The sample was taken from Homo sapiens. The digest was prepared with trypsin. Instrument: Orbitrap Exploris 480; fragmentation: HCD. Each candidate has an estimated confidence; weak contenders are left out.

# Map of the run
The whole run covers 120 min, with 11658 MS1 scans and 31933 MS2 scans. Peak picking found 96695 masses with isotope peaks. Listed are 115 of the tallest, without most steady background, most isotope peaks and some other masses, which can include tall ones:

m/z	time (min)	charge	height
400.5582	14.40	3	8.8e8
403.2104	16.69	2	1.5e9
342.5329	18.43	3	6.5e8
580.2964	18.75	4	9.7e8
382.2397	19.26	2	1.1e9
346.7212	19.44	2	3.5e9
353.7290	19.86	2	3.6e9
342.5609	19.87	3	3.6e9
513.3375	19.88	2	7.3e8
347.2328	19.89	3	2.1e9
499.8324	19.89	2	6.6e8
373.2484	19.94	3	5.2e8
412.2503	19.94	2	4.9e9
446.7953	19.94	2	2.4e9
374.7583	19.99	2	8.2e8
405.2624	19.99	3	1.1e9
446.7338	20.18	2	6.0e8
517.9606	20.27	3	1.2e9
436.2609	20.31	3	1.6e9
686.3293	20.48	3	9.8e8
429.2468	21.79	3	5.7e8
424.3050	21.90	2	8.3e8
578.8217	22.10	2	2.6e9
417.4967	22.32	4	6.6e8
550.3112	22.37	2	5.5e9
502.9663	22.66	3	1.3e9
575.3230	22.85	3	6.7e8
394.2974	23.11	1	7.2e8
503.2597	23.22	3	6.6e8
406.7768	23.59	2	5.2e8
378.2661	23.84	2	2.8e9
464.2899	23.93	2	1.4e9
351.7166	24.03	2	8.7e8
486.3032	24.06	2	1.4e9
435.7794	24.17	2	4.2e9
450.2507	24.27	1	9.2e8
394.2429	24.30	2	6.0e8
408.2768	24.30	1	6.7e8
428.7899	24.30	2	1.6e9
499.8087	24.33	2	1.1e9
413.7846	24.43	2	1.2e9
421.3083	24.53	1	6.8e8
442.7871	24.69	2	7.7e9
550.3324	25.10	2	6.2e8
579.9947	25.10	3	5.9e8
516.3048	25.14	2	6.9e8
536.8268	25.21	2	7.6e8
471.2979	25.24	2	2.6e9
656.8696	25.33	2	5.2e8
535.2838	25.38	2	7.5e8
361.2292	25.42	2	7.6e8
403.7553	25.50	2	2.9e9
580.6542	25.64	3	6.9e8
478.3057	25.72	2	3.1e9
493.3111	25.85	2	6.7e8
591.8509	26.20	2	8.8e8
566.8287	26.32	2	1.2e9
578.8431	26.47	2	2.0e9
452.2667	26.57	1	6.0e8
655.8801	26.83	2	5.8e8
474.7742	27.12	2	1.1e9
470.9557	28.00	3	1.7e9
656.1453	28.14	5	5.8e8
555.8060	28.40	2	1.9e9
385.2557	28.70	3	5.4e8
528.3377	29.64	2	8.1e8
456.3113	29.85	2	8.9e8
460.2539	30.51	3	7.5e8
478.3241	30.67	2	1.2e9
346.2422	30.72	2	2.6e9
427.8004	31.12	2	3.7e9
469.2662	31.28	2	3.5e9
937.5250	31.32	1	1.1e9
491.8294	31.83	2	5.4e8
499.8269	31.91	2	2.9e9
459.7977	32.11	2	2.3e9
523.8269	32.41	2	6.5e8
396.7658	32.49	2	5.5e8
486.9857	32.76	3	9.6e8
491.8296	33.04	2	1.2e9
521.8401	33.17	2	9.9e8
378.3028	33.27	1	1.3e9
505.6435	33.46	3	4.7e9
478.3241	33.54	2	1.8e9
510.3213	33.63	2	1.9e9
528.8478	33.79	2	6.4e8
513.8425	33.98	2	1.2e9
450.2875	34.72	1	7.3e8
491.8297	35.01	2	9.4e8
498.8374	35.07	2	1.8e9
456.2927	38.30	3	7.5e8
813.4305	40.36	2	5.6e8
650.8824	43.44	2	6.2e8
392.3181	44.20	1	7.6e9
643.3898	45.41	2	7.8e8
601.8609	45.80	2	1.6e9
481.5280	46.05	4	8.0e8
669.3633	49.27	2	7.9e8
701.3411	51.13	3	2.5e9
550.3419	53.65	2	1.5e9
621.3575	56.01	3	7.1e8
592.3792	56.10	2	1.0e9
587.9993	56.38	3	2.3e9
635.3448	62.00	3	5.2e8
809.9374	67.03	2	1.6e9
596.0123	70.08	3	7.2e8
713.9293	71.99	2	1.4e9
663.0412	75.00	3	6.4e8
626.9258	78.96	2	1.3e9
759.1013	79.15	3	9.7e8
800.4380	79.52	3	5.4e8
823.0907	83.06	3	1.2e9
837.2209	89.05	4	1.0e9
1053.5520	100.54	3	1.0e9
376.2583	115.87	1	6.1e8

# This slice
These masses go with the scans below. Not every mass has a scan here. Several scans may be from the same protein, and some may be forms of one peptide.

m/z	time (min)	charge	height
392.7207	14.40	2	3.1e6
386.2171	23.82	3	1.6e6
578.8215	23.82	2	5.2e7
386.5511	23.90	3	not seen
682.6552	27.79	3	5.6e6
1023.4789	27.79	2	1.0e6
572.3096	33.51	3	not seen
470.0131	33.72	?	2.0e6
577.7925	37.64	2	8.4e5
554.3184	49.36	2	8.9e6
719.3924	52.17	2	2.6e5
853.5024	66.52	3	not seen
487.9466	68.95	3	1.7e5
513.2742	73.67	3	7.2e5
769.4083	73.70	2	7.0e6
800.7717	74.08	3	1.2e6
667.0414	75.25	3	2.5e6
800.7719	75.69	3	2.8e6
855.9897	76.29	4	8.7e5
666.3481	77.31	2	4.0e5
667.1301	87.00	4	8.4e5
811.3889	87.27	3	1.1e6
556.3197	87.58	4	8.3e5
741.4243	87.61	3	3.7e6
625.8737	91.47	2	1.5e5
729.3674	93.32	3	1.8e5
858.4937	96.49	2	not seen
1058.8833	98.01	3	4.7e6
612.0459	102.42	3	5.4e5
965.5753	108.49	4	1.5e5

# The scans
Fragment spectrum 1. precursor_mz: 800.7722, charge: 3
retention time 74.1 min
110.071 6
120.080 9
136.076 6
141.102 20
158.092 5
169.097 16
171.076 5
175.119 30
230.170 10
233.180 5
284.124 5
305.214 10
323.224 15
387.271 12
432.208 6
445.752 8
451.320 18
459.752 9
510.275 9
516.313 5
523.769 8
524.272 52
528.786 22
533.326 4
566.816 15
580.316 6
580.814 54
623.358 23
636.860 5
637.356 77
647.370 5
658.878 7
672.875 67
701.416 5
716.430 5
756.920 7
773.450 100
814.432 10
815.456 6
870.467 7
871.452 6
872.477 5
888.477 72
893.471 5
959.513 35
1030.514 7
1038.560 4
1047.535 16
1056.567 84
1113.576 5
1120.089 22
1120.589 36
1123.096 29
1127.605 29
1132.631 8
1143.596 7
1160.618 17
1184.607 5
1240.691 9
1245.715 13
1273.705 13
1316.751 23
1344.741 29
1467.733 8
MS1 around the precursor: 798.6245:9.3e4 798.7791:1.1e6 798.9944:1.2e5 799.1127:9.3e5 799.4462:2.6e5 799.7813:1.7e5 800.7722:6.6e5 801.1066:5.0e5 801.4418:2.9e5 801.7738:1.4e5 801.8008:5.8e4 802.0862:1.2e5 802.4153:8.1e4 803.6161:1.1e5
Ions assigned: [(175.119, "y1"), (387.271, "y3"), (516.313, "y4"), (716.430, "y6"), (773.450, "y7"), (888.477, "y8"), (959.513, "y9"), (1056.567, "y10"), (528.786, "y10++"), (1127.605, "y11"), (1240.691, "y12"), (870.467, "y16++"), (459.752, "b5++"), (1047.535, "b6"), (524.272, "b6++"), (1160.618, "b7"), (580.814, "b7++"), (1273.705, "b8"), (637.356, "b8++"), (1344.741, "b9"), (672.875, "b9++"), (756.920, "b11++"), (814.432, "b12++"), (893.471, "b14++"), (158.092, "y1-NH3"), (871.452, "y8-NH3"), (1038.560, "y10-H2O"), (1030.514, "b6-NH3"), (1143.596, "b7-NH3"), (1132.631, "a7"), (1245.715, "a8"), (1316.751, "a9"), (141.102, "internal AP-CO"), (169.097, "internal AP"), (284.124, "internal PAD"), (305.214, "whole tag")]
Possible peptides: {"[TMTpro]-AREQEELLAPADGTVELVR": "secure"}

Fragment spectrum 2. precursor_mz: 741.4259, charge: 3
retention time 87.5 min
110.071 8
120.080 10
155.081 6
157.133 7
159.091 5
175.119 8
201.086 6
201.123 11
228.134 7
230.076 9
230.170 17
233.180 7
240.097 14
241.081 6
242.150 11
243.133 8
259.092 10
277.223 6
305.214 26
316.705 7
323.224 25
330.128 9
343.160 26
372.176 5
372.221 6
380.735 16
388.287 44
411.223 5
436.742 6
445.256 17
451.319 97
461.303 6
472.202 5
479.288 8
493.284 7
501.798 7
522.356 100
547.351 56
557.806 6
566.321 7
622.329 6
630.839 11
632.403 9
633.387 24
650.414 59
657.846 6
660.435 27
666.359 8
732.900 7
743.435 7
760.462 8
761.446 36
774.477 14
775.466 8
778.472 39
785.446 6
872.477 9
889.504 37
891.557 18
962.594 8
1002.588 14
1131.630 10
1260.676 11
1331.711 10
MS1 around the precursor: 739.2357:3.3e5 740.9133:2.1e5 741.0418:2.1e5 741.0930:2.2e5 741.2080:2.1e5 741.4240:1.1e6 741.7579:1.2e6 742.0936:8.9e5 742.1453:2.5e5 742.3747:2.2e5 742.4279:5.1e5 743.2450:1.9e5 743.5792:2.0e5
Ions assigned: [(451.319, "y1"), (522.356, "y2"), (650.414, "y3"), (778.472, "y4"), (891.557, "y5"), (962.594, "y6"), (547.351, "b2"), (660.435, "b3"), (774.477, "b4"), (889.504, "b5"), (445.256, "b5++"), (1002.588, "b6"), (501.798, "b6++"), (1131.630, "b7"), (566.321, "b7++"), (1260.676, "b8"), (630.839, "b8++"), (1331.711, "b9"), (666.359, "b9++"), (632.403, "y3-H2O"), (633.387, "y3-NH3"), (760.462, "y4-H2O"), (761.446, "y4-NH3"), (872.477, "b5-NH3"), (436.742, "b5-NH3++"), (493.284, "b6-NH3++"), (557.806, "b7-NH3++"), (622.329, "b8-NH3++"), (657.846, "b9-NH3++"), (201.086, "internal EA"), (228.134, "internal LN"), (230.076, "internal ND"), (241.081, "internal EE-H2O"), (242.150, "internal LQ"), (243.133, "internal LE"), (259.092, "internal EE"), (330.128, "internal EEA"), (343.160, "internal LND"), (372.176, "internal LEE"), (472.202, "internal NDLE"), (775.466, "internal K[TMTpro]LND"), (305.214, "whole tag")]
Possible peptides: {"NK[TMTpro]LNDLEEALQQAK[TMTpro]": "secure"}

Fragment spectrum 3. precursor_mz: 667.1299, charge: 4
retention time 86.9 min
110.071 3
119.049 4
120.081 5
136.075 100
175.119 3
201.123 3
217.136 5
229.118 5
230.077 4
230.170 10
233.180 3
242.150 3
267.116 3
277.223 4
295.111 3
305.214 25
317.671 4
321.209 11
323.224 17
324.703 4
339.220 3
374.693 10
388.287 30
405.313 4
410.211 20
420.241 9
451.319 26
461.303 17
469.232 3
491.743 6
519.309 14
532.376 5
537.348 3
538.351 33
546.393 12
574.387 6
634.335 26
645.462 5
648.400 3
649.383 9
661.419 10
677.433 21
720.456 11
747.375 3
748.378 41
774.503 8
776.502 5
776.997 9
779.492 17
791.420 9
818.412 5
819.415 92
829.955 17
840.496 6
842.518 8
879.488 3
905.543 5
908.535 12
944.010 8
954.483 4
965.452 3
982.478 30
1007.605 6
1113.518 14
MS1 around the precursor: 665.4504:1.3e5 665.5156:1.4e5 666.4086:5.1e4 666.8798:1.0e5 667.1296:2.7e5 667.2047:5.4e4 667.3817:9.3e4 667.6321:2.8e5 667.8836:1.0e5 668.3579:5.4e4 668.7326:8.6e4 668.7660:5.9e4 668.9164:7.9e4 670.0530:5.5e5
Ions assigned: [(451.319, "y1"), (538.351, "y2"), (779.492, "y4"), (908.535, "y5"), (1007.605, "y6"), (720.456, "y7++"), (776.997, "y8++"), (842.518, "y9++"), (420.241, "b1"), (519.309, "b2"), (634.335, "b3"), (748.378, "b4"), (819.415, "b5"), (982.478, "b6"), (1113.518, "b7"), (829.955, "b9++"), (879.488, "b10++"), (944.010, "b11++"), (648.400, "y3-H2O"), (649.383, "y3-NH3"), (324.703, "y3-H2O++"), (965.452, "b6-NH3"), (791.420, "a5"), (954.483, "a6"), (201.123, "internal VE-CO"), (229.118, "internal VE"), (230.077, "internal DN"), (242.150, "internal LQ"), (267.116, "internal YM-CO"), (295.111, "internal YM"), (532.376, "internal K[TMTpro]V"), (546.393, "internal IK[TMTpro]"), (645.462, "internal IK[TMTpro]V"), (661.419, "internal K[TMTpro]VE"), (677.433, "internal MIK[TMTpro]"), (774.503, "internal IK[TMTpro]VE"), (776.502, "internal MIK[TMTpro]V"), (840.496, "internal YMIK[TMTpro]"), (136.075, "immonium Y"), (305.214, "whole tag")]
Possible peptides: {"[TMTpro]-DVDNAYMIK[TMTpro]VELQSK[TMTpro]": "secure"}

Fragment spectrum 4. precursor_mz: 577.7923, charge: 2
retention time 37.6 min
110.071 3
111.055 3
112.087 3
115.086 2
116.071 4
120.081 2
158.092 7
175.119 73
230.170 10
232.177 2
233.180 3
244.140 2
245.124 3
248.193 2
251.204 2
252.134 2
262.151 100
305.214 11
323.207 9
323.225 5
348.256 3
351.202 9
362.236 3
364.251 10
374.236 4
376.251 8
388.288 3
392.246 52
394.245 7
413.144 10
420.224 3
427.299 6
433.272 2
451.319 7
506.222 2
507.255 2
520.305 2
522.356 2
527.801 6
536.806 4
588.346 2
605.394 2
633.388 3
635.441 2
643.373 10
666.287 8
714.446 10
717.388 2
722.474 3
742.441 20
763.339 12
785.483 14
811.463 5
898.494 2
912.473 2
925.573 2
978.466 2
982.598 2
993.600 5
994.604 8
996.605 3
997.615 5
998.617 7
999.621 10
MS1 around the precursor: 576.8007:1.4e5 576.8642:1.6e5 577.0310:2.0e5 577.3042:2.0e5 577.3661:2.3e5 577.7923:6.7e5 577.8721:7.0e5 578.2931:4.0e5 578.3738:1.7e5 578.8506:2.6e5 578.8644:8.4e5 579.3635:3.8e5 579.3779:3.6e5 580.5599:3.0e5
Ions assigned: [(175.119, "y1"), (262.151, "y2"), (413.144, "y3"), (666.287, "y6"), (763.339, "y7"), (392.246, "b1"), (643.373, "b4"), (742.441, "b5"), (158.092, "y1-NH3"), (244.140, "y2-H2O"), (245.124, "y2-NH3"), (364.251, "a1"), (714.446, "a5"), (252.134, "internal PPG"), (351.202, "internal PPGV"), (112.087, "immonium R-NH3"), (305.214, "whole tag")]
Possible peptides: {"[TMTpro]-SPPGVC[Trioxidation]SR": "probable"}

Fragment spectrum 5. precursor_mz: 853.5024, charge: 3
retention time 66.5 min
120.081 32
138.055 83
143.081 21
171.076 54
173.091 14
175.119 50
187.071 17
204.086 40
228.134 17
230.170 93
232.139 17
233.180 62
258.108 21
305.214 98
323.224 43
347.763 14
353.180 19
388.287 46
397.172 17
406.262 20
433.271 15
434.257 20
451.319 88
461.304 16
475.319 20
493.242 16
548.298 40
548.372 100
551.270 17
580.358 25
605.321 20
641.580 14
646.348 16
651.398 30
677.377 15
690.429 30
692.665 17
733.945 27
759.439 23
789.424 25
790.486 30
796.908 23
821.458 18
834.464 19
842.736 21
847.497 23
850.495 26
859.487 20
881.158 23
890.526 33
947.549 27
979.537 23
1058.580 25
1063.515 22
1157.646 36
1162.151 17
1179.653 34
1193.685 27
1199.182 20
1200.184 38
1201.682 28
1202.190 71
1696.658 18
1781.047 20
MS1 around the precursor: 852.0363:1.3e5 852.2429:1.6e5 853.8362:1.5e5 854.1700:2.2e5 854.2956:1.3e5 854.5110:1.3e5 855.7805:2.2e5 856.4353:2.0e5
Ions assigned: [(451.319, "y1"), (580.358, "y2"), (651.398, "y3"), (850.495, "y5"), (979.537, "y6"), (1179.653, "y8"), (406.262, "b1"), (834.464, "b5"), (947.549, "b6"), (690.429, "b7++"), (733.945, "b8++"), (790.486, "b9++"), (890.526, "b11++"), (847.497, "precursor-H2O+++"), (305.214, "whole tag")]
Possible peptides: {"[TMTpro]-TVTNNLK[TMTpro]SLEAQAEK[TMTpro]": "secure"}

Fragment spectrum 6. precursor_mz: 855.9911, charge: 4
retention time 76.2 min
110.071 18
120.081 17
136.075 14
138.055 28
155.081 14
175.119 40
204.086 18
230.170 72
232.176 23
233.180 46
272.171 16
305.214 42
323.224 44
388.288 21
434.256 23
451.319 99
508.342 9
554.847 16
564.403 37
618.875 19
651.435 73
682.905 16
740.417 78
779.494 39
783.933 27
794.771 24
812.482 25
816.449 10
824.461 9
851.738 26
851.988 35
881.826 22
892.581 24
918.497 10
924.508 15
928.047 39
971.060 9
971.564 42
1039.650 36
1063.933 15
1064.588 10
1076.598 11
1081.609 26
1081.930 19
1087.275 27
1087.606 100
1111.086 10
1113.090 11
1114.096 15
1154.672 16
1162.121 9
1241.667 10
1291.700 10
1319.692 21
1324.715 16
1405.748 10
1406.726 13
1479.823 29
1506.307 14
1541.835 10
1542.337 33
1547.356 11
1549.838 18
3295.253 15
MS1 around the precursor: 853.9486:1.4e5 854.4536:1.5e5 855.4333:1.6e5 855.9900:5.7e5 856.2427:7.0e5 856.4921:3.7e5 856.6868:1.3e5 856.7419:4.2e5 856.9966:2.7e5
Ions assigned: [(451.319, "y1"), (564.403, "y2"), (651.435, "y3"), (779.494, "y4"), (892.581, "y5"), (1039.650, "y6"), (1154.672, "y7"), (928.047, "y11++"), (971.564, "y12++"), (434.256, "b1"), (554.847, "b4++"), (618.875, "b5++"), (682.905, "b6++"), (1479.823, "b7"), (740.417, "b7++"), (783.933, "b8++"), (794.771, "b13+++"), (1549.838, "b8-NH3"), (851.738, "precursor-NH3++++"), (155.081, "internal PG"), (816.449, "internal PGNK[TMTpro]D"), (120.081, "immonium F"), (305.214, "whole tag"), (851.988, "precursor-NH3++++ M+1")]
Possible peptides: {"[TMTpro]-ELK[TMTpro]EQQDSPGNK[TMTpro]DFLQSLK[TMTpro]": "secure"}

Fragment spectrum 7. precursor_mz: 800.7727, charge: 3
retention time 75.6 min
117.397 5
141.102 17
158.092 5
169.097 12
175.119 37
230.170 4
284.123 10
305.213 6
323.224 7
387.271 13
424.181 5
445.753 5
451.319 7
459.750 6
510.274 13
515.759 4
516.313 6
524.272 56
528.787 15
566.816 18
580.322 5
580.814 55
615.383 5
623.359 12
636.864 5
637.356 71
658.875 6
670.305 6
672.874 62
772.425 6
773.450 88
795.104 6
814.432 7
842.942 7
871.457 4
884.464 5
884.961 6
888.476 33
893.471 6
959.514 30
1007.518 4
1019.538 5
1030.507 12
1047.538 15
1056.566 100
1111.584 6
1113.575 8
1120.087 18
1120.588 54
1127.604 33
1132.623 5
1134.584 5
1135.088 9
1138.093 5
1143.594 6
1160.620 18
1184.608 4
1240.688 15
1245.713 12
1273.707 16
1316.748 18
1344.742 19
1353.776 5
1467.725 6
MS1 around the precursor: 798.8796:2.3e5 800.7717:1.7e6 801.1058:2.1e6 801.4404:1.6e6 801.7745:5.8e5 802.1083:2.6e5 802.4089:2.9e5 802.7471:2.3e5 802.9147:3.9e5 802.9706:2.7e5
The same precursor as scan 1. Shared peaks include that scan's y4, y7, y8, y9, y10, y10++, y11 and y12.
Ions assigned: [(175.119, "y1"), (387.271, "y3"), (516.313, "y4"), (615.383, "y5"), (773.450, "y7"), (888.476, "y8"), (959.514, "y9"), (1056.566, "y10"), (528.787, "y10++"), (1127.604, "y11"), (1240.688, "y12"), (1353.776, "y13"), (459.750, "b5++"), (1047.538, "b6"), (524.272, "b6++"), (1160.620, "b7"), (580.814, "b7++"), (1273.707, "b8"), (637.356, "b8++"), (1344.742, "b9"), (672.874, "b9++"), (814.432, "b12++"), (842.942, "b13++"), (893.471, "b14++"), (1007.518, "b16++"), (158.092, "y1-NH3"), (871.457, "y8-NH3"), (772.425, "b4-NH3"), (1030.507, "b6-NH3"), (515.759, "b6-NH3++"), (1143.594, "b7-NH3"), (884.464, "b14-H2O++"), (884.961, "b14-NH3++"), (1019.538, "a6"), (1132.623, "a7"), (1245.713, "a8"), (1316.748, "a9"), (141.102, "internal AP-CO"), (169.097, "internal AP"), (284.123, "internal PAD"), (305.213, "whole tag")]
Possible peptides: {"[TMTpro]-AREQEELLAPADGTVELVR": "secure"}

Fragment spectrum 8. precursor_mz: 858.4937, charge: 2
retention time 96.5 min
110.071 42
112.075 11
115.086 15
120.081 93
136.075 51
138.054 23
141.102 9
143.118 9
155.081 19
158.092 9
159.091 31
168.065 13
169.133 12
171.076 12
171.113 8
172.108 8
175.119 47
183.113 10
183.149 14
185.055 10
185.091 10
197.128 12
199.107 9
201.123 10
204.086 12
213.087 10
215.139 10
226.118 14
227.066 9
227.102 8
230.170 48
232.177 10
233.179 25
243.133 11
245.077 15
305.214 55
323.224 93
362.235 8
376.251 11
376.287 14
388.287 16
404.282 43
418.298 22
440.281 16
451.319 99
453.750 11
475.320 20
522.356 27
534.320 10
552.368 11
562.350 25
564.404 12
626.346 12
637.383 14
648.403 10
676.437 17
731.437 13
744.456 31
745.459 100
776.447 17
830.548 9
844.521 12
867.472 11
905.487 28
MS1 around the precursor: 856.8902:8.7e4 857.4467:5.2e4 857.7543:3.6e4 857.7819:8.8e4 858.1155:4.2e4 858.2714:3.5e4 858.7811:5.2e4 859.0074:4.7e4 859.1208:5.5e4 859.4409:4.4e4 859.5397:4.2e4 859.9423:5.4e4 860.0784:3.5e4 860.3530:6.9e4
Ions assigned: no ion series assigned
Possible peptides: unidentified

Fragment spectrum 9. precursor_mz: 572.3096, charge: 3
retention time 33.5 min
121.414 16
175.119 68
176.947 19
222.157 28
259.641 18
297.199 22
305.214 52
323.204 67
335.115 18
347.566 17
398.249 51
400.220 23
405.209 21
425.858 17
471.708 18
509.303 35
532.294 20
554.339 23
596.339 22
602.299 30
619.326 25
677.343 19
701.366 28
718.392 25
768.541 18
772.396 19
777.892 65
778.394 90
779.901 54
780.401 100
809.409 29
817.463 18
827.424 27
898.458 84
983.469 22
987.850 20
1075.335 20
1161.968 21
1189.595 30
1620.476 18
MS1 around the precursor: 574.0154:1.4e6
Ions assigned: [(175.119, "y1"), (532.294, "y5"), (619.326, "y6"), (718.392, "y7"), (817.463, "y8"), (677.343, "y14++"), (509.303, "b2"), (596.339, "b3"), (827.424, "b6"), (898.458, "b7"), (602.299, "y6-NH3"), (701.366, "y7-NH3"), (1189.595, "y13-NH3"), (809.409, "b6-H2O"), (305.214, "whole tag")]
Possible peptides: {"[TMTpro]-GFSSGSAVVSGGSRR": "secure"}

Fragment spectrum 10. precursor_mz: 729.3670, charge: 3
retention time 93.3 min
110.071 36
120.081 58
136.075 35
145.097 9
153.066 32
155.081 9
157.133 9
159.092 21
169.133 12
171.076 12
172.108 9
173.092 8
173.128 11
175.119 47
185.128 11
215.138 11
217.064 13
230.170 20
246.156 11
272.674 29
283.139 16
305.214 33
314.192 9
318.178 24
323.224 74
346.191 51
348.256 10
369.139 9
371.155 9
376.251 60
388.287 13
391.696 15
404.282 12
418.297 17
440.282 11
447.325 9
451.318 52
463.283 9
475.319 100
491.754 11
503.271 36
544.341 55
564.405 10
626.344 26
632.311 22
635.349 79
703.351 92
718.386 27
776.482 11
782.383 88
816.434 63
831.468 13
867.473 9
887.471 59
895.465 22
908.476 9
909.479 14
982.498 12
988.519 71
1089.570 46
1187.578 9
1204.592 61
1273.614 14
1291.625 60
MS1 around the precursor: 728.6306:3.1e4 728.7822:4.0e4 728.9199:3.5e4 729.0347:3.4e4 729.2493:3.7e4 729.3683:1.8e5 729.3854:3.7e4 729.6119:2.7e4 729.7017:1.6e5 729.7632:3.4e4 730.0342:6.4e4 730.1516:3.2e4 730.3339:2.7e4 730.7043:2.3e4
Ions assigned: [(175.119, "y1"), (246.156, "y2"), (503.271, "y4"), (632.311, "y5"), (703.351, "y6"), (816.434, "y7"), (887.471, "y8"), (988.519, "y9"), (1089.570, "y10"), (1204.592, "y11"), (1291.625, "y12"), (376.251, "b1"), (475.319, "b2"), (635.349, "b3"), (782.383, "b4"), (895.465, "b5"), (982.498, "b6"), (1273.614, "y12-H2O"), (718.386, "b4-CH4SO"), (831.468, "b5-CH4SO"), (348.256, "a1"), (447.325, "a2"), (867.473, "a5"), (145.097, "internal TA-CO"), (155.081, "internal TA-H2O"), (157.133, "internal AI-CO"), (173.092, "internal TA"), (185.128, "internal AI"), (159.092, "immonium W"), (305.214, "whole tag")]
Possible peptides: {"[TMTpro]-AVC[Carbamidomethyl]M[Oxidation]LSN[Deamidated]TTAIAEAWAR": "secure"}

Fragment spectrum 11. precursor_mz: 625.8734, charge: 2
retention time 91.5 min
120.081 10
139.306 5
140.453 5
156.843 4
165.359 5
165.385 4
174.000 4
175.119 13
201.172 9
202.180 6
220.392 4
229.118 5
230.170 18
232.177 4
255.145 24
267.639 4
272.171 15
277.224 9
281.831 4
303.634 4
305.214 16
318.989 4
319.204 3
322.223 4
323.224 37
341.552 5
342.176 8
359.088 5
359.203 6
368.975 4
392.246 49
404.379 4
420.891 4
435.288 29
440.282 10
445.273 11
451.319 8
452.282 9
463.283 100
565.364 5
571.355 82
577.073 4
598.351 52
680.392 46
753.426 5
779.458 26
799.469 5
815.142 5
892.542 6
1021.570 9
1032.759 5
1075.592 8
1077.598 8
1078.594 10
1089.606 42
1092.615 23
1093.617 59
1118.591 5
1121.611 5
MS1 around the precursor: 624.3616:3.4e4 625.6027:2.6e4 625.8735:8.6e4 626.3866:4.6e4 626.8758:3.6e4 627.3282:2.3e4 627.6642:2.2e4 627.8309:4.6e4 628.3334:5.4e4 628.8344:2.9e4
Ions assigned: [(175.119, "y1"), (272.171, "y2"), (359.203, "y3"), (571.355, "y5"), (799.469, "y7"), (452.282, "b1"), (565.364, "b2"), (680.392, "b3"), (779.458, "b4"), (892.542, "b5"), (255.145, "y2-NH3"), (342.176, "y3-NH3"), (120.081, "immonium F"), (305.214, "whole tag")]
Possible peptides: {"[TMTpro]-FLN[Deamidated]VLSPR": "secure"}

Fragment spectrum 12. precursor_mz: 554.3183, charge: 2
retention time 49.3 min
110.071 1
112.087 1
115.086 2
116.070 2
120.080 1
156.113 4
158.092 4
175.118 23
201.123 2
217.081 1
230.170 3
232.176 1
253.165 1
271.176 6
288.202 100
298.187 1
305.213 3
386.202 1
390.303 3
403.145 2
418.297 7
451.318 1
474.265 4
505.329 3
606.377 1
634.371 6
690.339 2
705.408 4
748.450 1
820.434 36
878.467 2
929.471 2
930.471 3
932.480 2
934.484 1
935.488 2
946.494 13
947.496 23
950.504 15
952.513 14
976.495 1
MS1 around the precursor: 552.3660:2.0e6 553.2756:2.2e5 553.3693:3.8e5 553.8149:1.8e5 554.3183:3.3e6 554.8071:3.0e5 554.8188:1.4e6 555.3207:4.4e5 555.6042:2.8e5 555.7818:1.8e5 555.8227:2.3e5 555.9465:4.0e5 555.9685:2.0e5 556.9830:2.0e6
Ions assigned: [(175.118, "y1"), (288.202, "y2"), (474.265, "y4"), (690.339, "y6"), (418.297, "b1"), (505.329, "b2"), (634.371, "b3"), (705.408, "b4"), (820.434, "b5"), (158.092, "y1-NH3"), (271.176, "y2-NH3"), (386.202, "y3-NH3"), (390.303, "a1"), (606.377, "a3"), (217.081, "internal SE"), (403.145, "internal SEAD"), (112.087, "immonium R-NH3"), (305.213, "whole tag")]
Possible peptides: {"[TMTpro]-LSEADIR": "probable", "[TMTpro]-LSEADLR": "outside chance"}
The sequence fits with Ile and with Leu.

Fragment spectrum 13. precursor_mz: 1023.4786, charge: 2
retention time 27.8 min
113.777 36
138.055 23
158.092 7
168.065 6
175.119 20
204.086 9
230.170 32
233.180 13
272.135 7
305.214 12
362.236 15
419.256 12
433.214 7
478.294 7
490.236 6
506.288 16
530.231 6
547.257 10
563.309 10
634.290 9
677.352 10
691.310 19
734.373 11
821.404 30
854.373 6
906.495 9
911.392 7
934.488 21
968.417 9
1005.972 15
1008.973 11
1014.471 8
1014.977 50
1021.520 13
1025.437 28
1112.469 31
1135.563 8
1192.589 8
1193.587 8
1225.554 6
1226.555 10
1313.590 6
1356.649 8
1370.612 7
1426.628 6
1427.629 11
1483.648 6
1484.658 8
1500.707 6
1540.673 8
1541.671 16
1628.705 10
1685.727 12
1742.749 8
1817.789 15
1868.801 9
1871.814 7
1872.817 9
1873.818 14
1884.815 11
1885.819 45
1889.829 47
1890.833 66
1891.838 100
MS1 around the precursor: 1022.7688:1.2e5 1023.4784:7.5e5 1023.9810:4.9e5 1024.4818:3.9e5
Ions assigned: [(175.119, "y1"), (433.214, "y5"), (490.236, "y6"), (547.257, "y7"), (634.290, "y8"), (691.310, "y9"), (854.373, "y10"), (911.392, "y11"), (968.417, "y12"), (1025.437, "y13"), (1112.469, "y14"), (1225.554, "y15"), (1426.628, "y18"), (1483.648, "y19"), (1540.673, "y20"), (362.236, "b1"), (419.256, "b2"), (506.288, "b3"), (563.309, "b4"), (677.352, "b6"), (734.373, "b7"), (821.404, "b8"), (934.488, "b9"), (1021.520, "b10"), (1135.563, "b12"), (1192.589, "b13"), (158.092, "y1-NH3"), (272.135, "y3-NH3"), (530.231, "y7-NH3"), (478.294, "a3"), (906.495, "a9"), (1014.471, "precursor-H2O++"), (305.214, "whole tag"), (1193.587, "b13 M+1"), (1484.658, "y19 M+1")]
Possible peptides: {"[TMTpro]-GGSGGGGSISGGGYGSGGGSGGR": "secure"}

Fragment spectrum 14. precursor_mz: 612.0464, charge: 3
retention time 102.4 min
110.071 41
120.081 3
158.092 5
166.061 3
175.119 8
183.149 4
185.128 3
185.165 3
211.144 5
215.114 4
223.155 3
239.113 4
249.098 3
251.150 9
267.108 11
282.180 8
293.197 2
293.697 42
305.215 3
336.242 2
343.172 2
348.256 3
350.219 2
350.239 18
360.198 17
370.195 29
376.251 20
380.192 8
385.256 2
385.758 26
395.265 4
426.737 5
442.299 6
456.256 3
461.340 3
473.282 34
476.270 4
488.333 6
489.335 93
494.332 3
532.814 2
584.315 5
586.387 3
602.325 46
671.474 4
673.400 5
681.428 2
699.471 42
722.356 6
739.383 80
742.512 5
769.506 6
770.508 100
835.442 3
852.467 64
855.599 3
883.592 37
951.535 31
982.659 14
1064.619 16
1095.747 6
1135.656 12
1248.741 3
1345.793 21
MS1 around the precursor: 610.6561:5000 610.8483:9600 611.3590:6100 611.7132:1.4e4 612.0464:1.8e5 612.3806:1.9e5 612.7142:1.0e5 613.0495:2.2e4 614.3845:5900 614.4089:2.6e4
Ions assigned: [(175.119, "y1"), (360.198, "y4"), (473.282, "y5"), (602.325, "y6"), (739.383, "y7"), (370.195, "y7++"), (852.467, "y8"), (426.737, "y8++"), (951.535, "y9"), (476.270, "y9++"), (1064.619, "y10"), (532.814, "y10++"), (1135.656, "y11"), (1248.741, "y12"), (1345.793, "y13"), (673.400, "y13++"), (376.251, "b1"), (489.335, "b2"), (586.387, "b3"), (699.471, "b4"), (770.508, "b5"), (883.592, "b6"), (982.659, "b7"), (1095.747, "b8"), (681.428, "b10++"), (158.092, "y1-NH3"), (215.114, "y2-NH3"), (343.172, "y4-NH3"), (456.256, "y5-NH3"), (584.315, "y6-H2O"), (722.356, "y7-NH3"), (835.442, "y8-NH3"), (348.256, "a1"), (461.340, "a2"), (671.474, "a4"), (742.512, "a5"), (855.599, "a6"), (183.149, "internal LP-CO"), (185.128, "internal LA"), (211.144, "internal LP"), (223.155, "internal LH-CO"), (239.113, "internal HE-CO"), (249.098, "internal HE-H2O"), (251.150, "internal LH"), (267.108, "internal HE"), (282.180, "internal PLA"), (350.219, "internal VLH"), (380.192, "internal LHE"), (395.265, "internal LPLA"), (494.332, "internal PLALV"), (110.071, "immonium H"), (305.215, "whole tag")]
Possible peptides: {"[TMTpro]-ALPLALVLHELGAGR": "secure"}

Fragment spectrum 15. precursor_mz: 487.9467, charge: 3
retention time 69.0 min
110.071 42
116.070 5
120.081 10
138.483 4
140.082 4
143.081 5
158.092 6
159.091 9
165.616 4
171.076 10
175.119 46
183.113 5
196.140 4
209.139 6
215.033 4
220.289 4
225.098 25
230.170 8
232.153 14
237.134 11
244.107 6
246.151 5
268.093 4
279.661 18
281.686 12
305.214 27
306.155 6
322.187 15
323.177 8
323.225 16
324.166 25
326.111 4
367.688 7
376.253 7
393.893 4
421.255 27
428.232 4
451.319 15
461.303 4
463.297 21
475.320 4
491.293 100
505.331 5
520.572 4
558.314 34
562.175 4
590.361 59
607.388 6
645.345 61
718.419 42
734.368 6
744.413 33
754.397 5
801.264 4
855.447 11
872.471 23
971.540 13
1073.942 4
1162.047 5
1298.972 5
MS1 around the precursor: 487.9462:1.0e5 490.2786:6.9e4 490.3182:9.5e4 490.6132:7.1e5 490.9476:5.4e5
Ions assigned: [(175.119, "y1"), (322.187, "y2"), (421.255, "y3"), (558.314, "y4"), (279.661, "y4++"), (645.345, "y5"), (323.177, "y5++"), (744.413, "y6"), (872.471, "y7"), (971.540, "y8"), (491.293, "b1"), (590.361, "b2"), (718.419, "b3"), (158.092, "y1-NH3"), (855.447, "y7-NH3"), (463.297, "a1"), (209.139, "internal HV-CO"), (225.098, "internal SH"), (237.134, "internal HV"), (306.155, "internal VSH-H2O"), (324.166, "internal VSH"), (110.071, "immonium H"), (120.081, "immonium F"), (159.091, "immonium W"), (305.214, "whole tag")]
Possible peptides: {"[TMTpro]-WVQVSHVFR": "secure"}

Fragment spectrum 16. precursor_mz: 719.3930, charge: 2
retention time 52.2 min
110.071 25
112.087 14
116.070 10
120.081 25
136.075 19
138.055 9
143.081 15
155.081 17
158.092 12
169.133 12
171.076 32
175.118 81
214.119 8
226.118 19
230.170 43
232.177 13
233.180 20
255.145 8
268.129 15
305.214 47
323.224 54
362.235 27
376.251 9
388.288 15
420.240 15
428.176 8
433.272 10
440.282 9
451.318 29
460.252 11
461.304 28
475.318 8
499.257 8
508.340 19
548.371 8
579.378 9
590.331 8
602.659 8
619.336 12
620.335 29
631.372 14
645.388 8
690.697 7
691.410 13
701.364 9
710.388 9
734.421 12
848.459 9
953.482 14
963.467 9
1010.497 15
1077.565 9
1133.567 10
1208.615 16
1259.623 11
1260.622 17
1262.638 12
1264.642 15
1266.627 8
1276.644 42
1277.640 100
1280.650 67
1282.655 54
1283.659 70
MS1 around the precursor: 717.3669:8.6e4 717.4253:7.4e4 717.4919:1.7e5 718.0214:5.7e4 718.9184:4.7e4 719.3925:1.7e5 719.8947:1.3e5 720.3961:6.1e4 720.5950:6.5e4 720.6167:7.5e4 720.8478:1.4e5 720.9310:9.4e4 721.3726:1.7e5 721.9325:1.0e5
Ions assigned: [(175.118, "y1"), (963.467, "y9"), (362.235, "b1"), (475.318, "b2"), (734.421, "b4"), (848.459, "b5"), (1077.565, "b8"), (158.092, "y1-NH3"), (710.388, "precursor-H2O++"), (112.087, "immonium R-NH3"), (305.214, "whole tag")]
Possible peptides: {"[TMTpro]-GLC[Carbamidomethyl]VNASAVSR": "probable"}

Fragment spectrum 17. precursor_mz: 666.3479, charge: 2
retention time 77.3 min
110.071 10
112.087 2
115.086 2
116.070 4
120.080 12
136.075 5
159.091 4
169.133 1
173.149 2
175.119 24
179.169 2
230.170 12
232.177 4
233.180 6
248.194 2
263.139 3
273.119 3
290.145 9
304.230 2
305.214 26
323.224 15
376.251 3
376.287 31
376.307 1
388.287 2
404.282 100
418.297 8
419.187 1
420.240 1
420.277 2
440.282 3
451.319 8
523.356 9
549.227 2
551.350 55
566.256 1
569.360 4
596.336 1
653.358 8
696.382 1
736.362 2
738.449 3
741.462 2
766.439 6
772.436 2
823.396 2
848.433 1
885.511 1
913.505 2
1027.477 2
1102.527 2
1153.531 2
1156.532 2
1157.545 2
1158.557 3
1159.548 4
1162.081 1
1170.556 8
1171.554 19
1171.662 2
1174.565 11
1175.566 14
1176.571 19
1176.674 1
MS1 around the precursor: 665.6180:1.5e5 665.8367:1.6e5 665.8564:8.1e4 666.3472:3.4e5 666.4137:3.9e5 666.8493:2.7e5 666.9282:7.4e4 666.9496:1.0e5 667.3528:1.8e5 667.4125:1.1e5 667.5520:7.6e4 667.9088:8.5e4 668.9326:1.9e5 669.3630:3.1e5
Ions assigned: [(175.119, "y1"), (290.145, "y2"), (419.187, "y3"), (566.256, "y4"), (736.362, "y6"), (823.396, "y7"), (596.336, "b3"), (653.358, "b4"), (766.439, "b5"), (913.505, "b6"), (273.119, "y2-NH3"), (549.227, "y4-NH3"), (738.449, "a5"), (885.511, "a6"), (112.087, "immonium R-NH3"), (120.080, "immonium F"), (305.214, "whole tag")]
Possible peptides: {"[TMTpro]-GFSGIFEDR": "probable"}

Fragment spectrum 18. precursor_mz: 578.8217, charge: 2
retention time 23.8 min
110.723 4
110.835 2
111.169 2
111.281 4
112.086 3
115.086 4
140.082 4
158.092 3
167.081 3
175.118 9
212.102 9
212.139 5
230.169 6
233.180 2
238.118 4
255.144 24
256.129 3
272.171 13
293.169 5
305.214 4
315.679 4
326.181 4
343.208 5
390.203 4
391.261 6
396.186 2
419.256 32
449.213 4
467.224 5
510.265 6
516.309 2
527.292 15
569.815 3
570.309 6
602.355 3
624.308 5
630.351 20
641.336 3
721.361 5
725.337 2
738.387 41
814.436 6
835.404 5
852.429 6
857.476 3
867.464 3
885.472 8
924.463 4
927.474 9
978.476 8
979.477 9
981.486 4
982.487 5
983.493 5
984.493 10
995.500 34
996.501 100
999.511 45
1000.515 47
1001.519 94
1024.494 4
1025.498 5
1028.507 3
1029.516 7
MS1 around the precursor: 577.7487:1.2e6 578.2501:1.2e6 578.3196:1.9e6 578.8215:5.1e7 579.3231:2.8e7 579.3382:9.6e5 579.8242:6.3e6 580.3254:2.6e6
Ions assigned: [(175.118, "y1"), (272.171, "y2"), (343.208, "y3"), (527.292, "y5"), (641.336, "y6"), (738.387, "y7"), (419.256, "b1"), (516.309, "b2"), (630.351, "b3"), (814.436, "b5"), (885.472, "b6"), (158.092, "y1-NH3"), (255.144, "y2-NH3"), (326.181, "y3-NH3"), (510.265, "y5-NH3"), (624.308, "y6-NH3"), (721.361, "y7-NH3"), (867.464, "b6-H2O"), (391.261, "a1"), (602.355, "a3"), (857.476, "a6"), (569.815, "precursor-H2O++"), (570.309, "precursor-NH3++"), (238.118, "internal PSA-H2O"), (256.129, "internal PSA"), (396.186, "internal PNPS"), (467.224, "internal PNPSA"), (112.086, "immonium R-NH3"), (305.214, "whole tag")]
Possible peptides: {"[TMTpro]-NPNPSAPR": "secure"}

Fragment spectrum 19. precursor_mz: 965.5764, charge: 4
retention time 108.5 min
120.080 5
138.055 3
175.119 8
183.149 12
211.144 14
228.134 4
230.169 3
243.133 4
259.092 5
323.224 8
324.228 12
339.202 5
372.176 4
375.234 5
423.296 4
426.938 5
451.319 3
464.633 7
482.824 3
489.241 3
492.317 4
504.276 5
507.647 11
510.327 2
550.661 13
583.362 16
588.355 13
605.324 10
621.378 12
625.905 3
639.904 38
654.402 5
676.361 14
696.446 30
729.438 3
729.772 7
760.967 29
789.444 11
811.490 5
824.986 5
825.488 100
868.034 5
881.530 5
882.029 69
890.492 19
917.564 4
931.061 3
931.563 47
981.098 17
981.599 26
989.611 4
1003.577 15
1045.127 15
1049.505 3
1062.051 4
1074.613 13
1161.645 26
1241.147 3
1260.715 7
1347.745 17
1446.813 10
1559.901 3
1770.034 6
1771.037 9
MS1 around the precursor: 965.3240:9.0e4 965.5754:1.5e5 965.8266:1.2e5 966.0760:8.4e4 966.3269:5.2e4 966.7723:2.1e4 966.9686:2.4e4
Ions assigned: [(175.119, "y1"), (375.234, "y3"), (504.276, "y4"), (605.324, "y5"), (676.361, "y6"), (789.444, "y7"), (890.492, "y8"), (1003.577, "y9"), (1074.613, "y10"), (1161.645, "y11"), (1260.715, "y12"), (1347.745, "y13"), (1446.813, "y14"), (1559.901, "y15"), (1770.034, "y17"), (482.824, "b4++"), (583.362, "b6++"), (639.904, "b7++"), (696.446, "b8++"), (760.967, "b9++"), (825.488, "b10++"), (882.029, "b11++"), (931.563, "b12++"), (981.098, "b13++"), (1045.127, "b14++"), (183.149, "internal PL-CO"), (211.144, "internal PL"), (228.134, "internal NI"), (243.133, "internal LE"), (259.092, "internal EE"), (324.228, "internal PLL"), (339.202, "internal QPL"), (372.176, "internal LEE"), (423.296, "internal PLLV"), (510.327, "internal PLLVS"), (981.599, "b13++ M+1"), (1771.037, "y17 M+1")]
Possible peptides: {"[TMTpro]-K[TMTpro]GGISNILEELVVQPLLVSVSALTLATETVR picked at isotope +1": "secure"}

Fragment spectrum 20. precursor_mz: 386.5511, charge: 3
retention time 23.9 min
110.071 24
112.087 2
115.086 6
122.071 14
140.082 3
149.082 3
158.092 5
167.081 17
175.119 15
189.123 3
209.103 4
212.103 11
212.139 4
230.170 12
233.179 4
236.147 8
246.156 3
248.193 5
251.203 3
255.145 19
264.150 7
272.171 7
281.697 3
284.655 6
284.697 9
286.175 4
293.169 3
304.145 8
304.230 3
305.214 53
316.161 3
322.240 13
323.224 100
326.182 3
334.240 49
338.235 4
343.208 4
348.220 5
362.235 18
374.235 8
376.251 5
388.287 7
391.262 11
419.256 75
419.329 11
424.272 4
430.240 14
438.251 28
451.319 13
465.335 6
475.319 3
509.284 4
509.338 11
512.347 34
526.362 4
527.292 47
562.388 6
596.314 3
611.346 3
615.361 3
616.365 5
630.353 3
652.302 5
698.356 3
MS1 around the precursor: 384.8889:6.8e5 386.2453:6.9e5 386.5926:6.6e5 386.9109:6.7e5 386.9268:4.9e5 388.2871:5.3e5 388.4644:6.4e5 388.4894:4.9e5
Ions assigned: [(175.119, "y1"), (272.171, "y2"), (343.208, "y3"), (430.240, "y4"), (527.292, "y5"), (264.150, "y5++"), (419.256, "b1"), (630.353, "b3"), (158.092, "y1-NH3"), (255.145, "y2-NH3"), (326.182, "y3-NH3"), (509.284, "y5-H2O"), (391.262, "a1"), (112.087, "immonium R-NH3"), (305.214, "whole tag")]
Possible peptides: {"[TMTpro]-NPNPSAPR picked at isotope +1": "secure"}

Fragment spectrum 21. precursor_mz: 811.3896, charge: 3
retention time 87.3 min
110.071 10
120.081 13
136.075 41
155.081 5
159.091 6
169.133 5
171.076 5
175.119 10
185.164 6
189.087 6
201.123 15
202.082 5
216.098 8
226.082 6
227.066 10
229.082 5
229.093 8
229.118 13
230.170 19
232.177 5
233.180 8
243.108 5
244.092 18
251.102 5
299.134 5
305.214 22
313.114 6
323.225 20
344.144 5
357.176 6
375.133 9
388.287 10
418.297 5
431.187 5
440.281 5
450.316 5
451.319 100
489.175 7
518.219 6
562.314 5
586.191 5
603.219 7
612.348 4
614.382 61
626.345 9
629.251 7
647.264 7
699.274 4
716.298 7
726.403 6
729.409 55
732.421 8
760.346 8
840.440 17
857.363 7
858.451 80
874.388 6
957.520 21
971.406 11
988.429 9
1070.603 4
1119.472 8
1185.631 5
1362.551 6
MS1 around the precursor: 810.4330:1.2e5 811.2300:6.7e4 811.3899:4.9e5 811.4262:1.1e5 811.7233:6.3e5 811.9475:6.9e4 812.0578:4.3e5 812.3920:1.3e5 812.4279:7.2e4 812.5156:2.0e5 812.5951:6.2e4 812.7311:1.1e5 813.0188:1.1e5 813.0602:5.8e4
Ions assigned: [(451.319, "y1"), (614.382, "y2"), (729.409, "y3"), (858.451, "y4"), (957.520, "y5"), (1070.603, "y6"), (1185.631, "y7"), (189.087, "b2"), (431.187, "b4"), (518.219, "b5"), (647.264, "b6"), (760.346, "b7"), (874.388, "b8"), (988.429, "b9"), (1119.472, "b10"), (1362.551, "b12"), (840.440, "y4-H2O"), (171.076, "b2-H2O"), (299.134, "b3-H2O"), (629.251, "b6-H2O"), (857.363, "b8-NH3"), (971.406, "b9-NH3"), (201.123, "internal DL-CO"), (202.082, "internal NS"), (216.098, "internal SQ"), (229.093, "internal NN"), (229.118, "internal DL"), (243.108, "internal QN"), (244.092, "internal QD"), (344.144, "internal VED"), (357.176, "internal ELN"), (375.133, "internal MQD"), (489.175, "internal NMQD"), (136.075, "immonium Y"), (305.214, "whole tag")]
Possible peptides: {"TSQNSELNNMQDLVEDYK[TMTpro]": "secure"}

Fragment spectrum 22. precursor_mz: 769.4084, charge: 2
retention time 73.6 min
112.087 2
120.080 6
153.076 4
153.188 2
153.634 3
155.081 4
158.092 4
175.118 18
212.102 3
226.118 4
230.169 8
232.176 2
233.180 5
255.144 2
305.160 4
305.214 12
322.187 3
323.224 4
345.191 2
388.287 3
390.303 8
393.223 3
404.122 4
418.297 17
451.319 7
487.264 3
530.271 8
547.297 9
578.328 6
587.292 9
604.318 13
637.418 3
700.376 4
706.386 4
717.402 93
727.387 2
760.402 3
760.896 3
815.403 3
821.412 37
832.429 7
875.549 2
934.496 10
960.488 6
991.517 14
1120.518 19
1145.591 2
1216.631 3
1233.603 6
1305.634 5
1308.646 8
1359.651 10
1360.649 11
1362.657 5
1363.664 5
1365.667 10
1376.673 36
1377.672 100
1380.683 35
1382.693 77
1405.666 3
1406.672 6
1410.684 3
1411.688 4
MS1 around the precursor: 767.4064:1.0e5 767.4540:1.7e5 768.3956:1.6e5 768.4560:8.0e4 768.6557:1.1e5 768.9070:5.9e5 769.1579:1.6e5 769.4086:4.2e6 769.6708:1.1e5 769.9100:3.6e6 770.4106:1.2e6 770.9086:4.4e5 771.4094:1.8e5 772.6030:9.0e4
Ions assigned: [(175.118, "y1"), (322.187, "y2"), (393.223, "y3"), (547.297, "y5"), (604.318, "y6"), (717.402, "y7"), (832.429, "y8"), (960.488, "y9"), (1120.518, "y10"), (418.297, "b1"), (578.328, "b2"), (706.386, "b3"), (821.412, "b4"), (934.496, "b5"), (991.517, "b6"), (1145.591, "b8"), (1216.631, "b9"), (158.092, "y1-NH3"), (305.160, "y2-NH3"), (530.271, "y5-NH3"), (587.292, "y6-NH3"), (700.376, "y7-NH3"), (815.403, "y8-NH3"), (390.303, "a1"), (760.402, "precursor-H2O++"), (760.896, "precursor-NH3++"), (155.081, "internal GP"), (212.102, "internal GPG"), (226.118, "internal PGA"), (404.122, "internal C[Carbamidomethyl]QD"), (112.087, "immonium R-NH3"), (120.080, "immonium F"), (305.214, "whole tag")]
Possible peptides: {"[TMTpro]-LC[Carbamidomethyl]QDLGPGAFR": "secure"}

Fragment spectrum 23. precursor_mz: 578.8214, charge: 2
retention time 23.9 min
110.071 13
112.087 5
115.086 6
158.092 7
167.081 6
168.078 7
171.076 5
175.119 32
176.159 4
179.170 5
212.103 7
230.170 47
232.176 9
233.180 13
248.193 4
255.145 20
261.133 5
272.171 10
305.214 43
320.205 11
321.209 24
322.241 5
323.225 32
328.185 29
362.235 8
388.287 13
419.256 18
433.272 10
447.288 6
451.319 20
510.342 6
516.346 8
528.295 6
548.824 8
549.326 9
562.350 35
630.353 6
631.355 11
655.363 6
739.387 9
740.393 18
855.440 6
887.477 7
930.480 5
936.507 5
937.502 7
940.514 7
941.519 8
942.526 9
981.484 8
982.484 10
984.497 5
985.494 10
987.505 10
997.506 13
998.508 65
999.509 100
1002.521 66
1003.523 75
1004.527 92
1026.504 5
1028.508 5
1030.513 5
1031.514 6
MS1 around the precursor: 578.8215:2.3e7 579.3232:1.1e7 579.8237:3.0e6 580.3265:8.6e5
The same precursor as scan 18 and at about the same time. Recurring here: scan 18's b1, b3, y1 and y2.
Ions assigned: [(175.119, "y1"), (272.171, "y2"), (419.256, "b1"), (630.353, "b3"), (158.092, "y1-NH3"), (255.145, "y2-NH3"), (112.087, "immonium R-NH3"), (305.214, "whole tag")]
Possible peptides: {"[TMTpro]-NPNPSAPR": "probable"}

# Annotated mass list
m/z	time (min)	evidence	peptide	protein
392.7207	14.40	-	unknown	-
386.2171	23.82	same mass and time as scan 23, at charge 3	[TMTpro]-NPNPSAPR	SERPINF2
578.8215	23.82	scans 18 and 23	[TMTpro]-NPNPSAPR	SERPINF2
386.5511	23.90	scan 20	[TMTpro]-NPNPSAPR picked at isotope +1	SERPINF2
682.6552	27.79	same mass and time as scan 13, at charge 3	[TMTpro]-GGSGGGGSISGGGYGSGGGSGGR	KRT2 (or a close relative), a contaminant
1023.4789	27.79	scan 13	[TMTpro]-GGSGGGGSISGGGYGSGGGSGGR	KRT2 (or a close relative), a contaminant
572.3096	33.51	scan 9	[TMTpro]-GFSSGSAVVSGGSRR	KRT2 (or a close relative), a contaminant
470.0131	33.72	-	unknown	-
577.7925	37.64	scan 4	[TMTpro]-SPPGVC[Trioxidation]SR	SERPINF2
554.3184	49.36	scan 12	[TMTpro]-LSEADIR	TYMP (or a close relative)
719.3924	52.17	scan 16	[TMTpro]-GLC[Carbamidomethyl]VNASAVSR	IGFBP3
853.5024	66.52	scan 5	[TMTpro]-TVTNNLK[TMTpro]SLEAQAEK[TMTpro]	TPM1
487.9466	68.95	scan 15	[TMTpro]-WVQVSHVFR	NCCRP1
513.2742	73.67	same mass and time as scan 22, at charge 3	[TMTpro]-LC[Carbamidomethyl]QDLGPGAFR	SERPINF2
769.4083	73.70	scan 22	[TMTpro]-LC[Carbamidomethyl]QDLGPGAFR	SERPINF2
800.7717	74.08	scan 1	[TMTpro]-AREQEELLAPADGTVELVR	TYMP
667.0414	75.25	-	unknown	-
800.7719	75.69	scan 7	[TMTpro]-AREQEELLAPADGTVELVR	TYMP
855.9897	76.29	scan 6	[TMTpro]-ELK[TMTpro]EQQDSPGNK[TMTpro]DFLQSLK[TMTpro]	SERPINF2
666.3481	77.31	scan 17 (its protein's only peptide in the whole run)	[TMTpro]-GFSGIFEDR	PDGFRB (rests on one peptide)
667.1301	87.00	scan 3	[TMTpro]-DVDNAYMIK[TMTpro]VELQSK[TMTpro]	KRT2 (or a close relative), a contaminant
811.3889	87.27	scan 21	TSQNSELNNMQDLVEDYK[TMTpro]	KRT2 (or a close relative), a contaminant
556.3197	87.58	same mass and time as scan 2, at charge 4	NK[TMTpro]LNDLEEALQQAK[TMTpro]	KRT2 (or a close relative), a contaminant
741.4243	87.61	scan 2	NK[TMTpro]LNDLEEALQQAK[TMTpro]	KRT2 (or a close relative), a contaminant
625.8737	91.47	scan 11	[TMTpro]-FLN[Deamidated]VLSPR	IGFBP3
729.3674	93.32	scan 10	[TMTpro]-AVC[Carbamidomethyl]M[Oxidation]LSN[Deamidated]TTAIAEAWAR	TUBA1B (or a close relative)
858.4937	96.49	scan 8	unknown	-
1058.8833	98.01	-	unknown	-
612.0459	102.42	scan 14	[TMTpro]-ALPLALVLHELGAGR	TYMP
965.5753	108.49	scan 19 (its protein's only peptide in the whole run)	[TMTpro]-K[TMTpro]GGISNILEELVVQPLLVSVSALTLATETVR picked at isotope +1	CCT4 (rests on one peptide)

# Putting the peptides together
- Scans 1, 7, 12 and 14: 3 peptides of Thymidine phosphorylase (TYMP, P19971). These scans cover residues 49-55 and 375-408 of its 482 residues. 1 of the peptides could also come from a close relative.
- Scans 2, 3, 9, 13 and 21: 5 peptides of Keratin, type II cytoskeletal 2 epidermal (KRT2, P35908), a common contaminant. These scans cover residues 21-35, 248-265, 288-302, 440-453 and 550-572 of its 639 residues.
- Scans 4, 6, 18, 20, 22 and 23: 4 peptides of Alpha-2-antiplasmin (SERPINF2, P08697). These scans cover residues 65-72, 151-161 and 435-461 of its 491 residues.
- Scans 11 and 16: 2 peptides of Insulin-like growth factor-binding protein 3 (IGFBP3, P17936). These scans cover residues 112-122 and 226-233 of its 291 residues.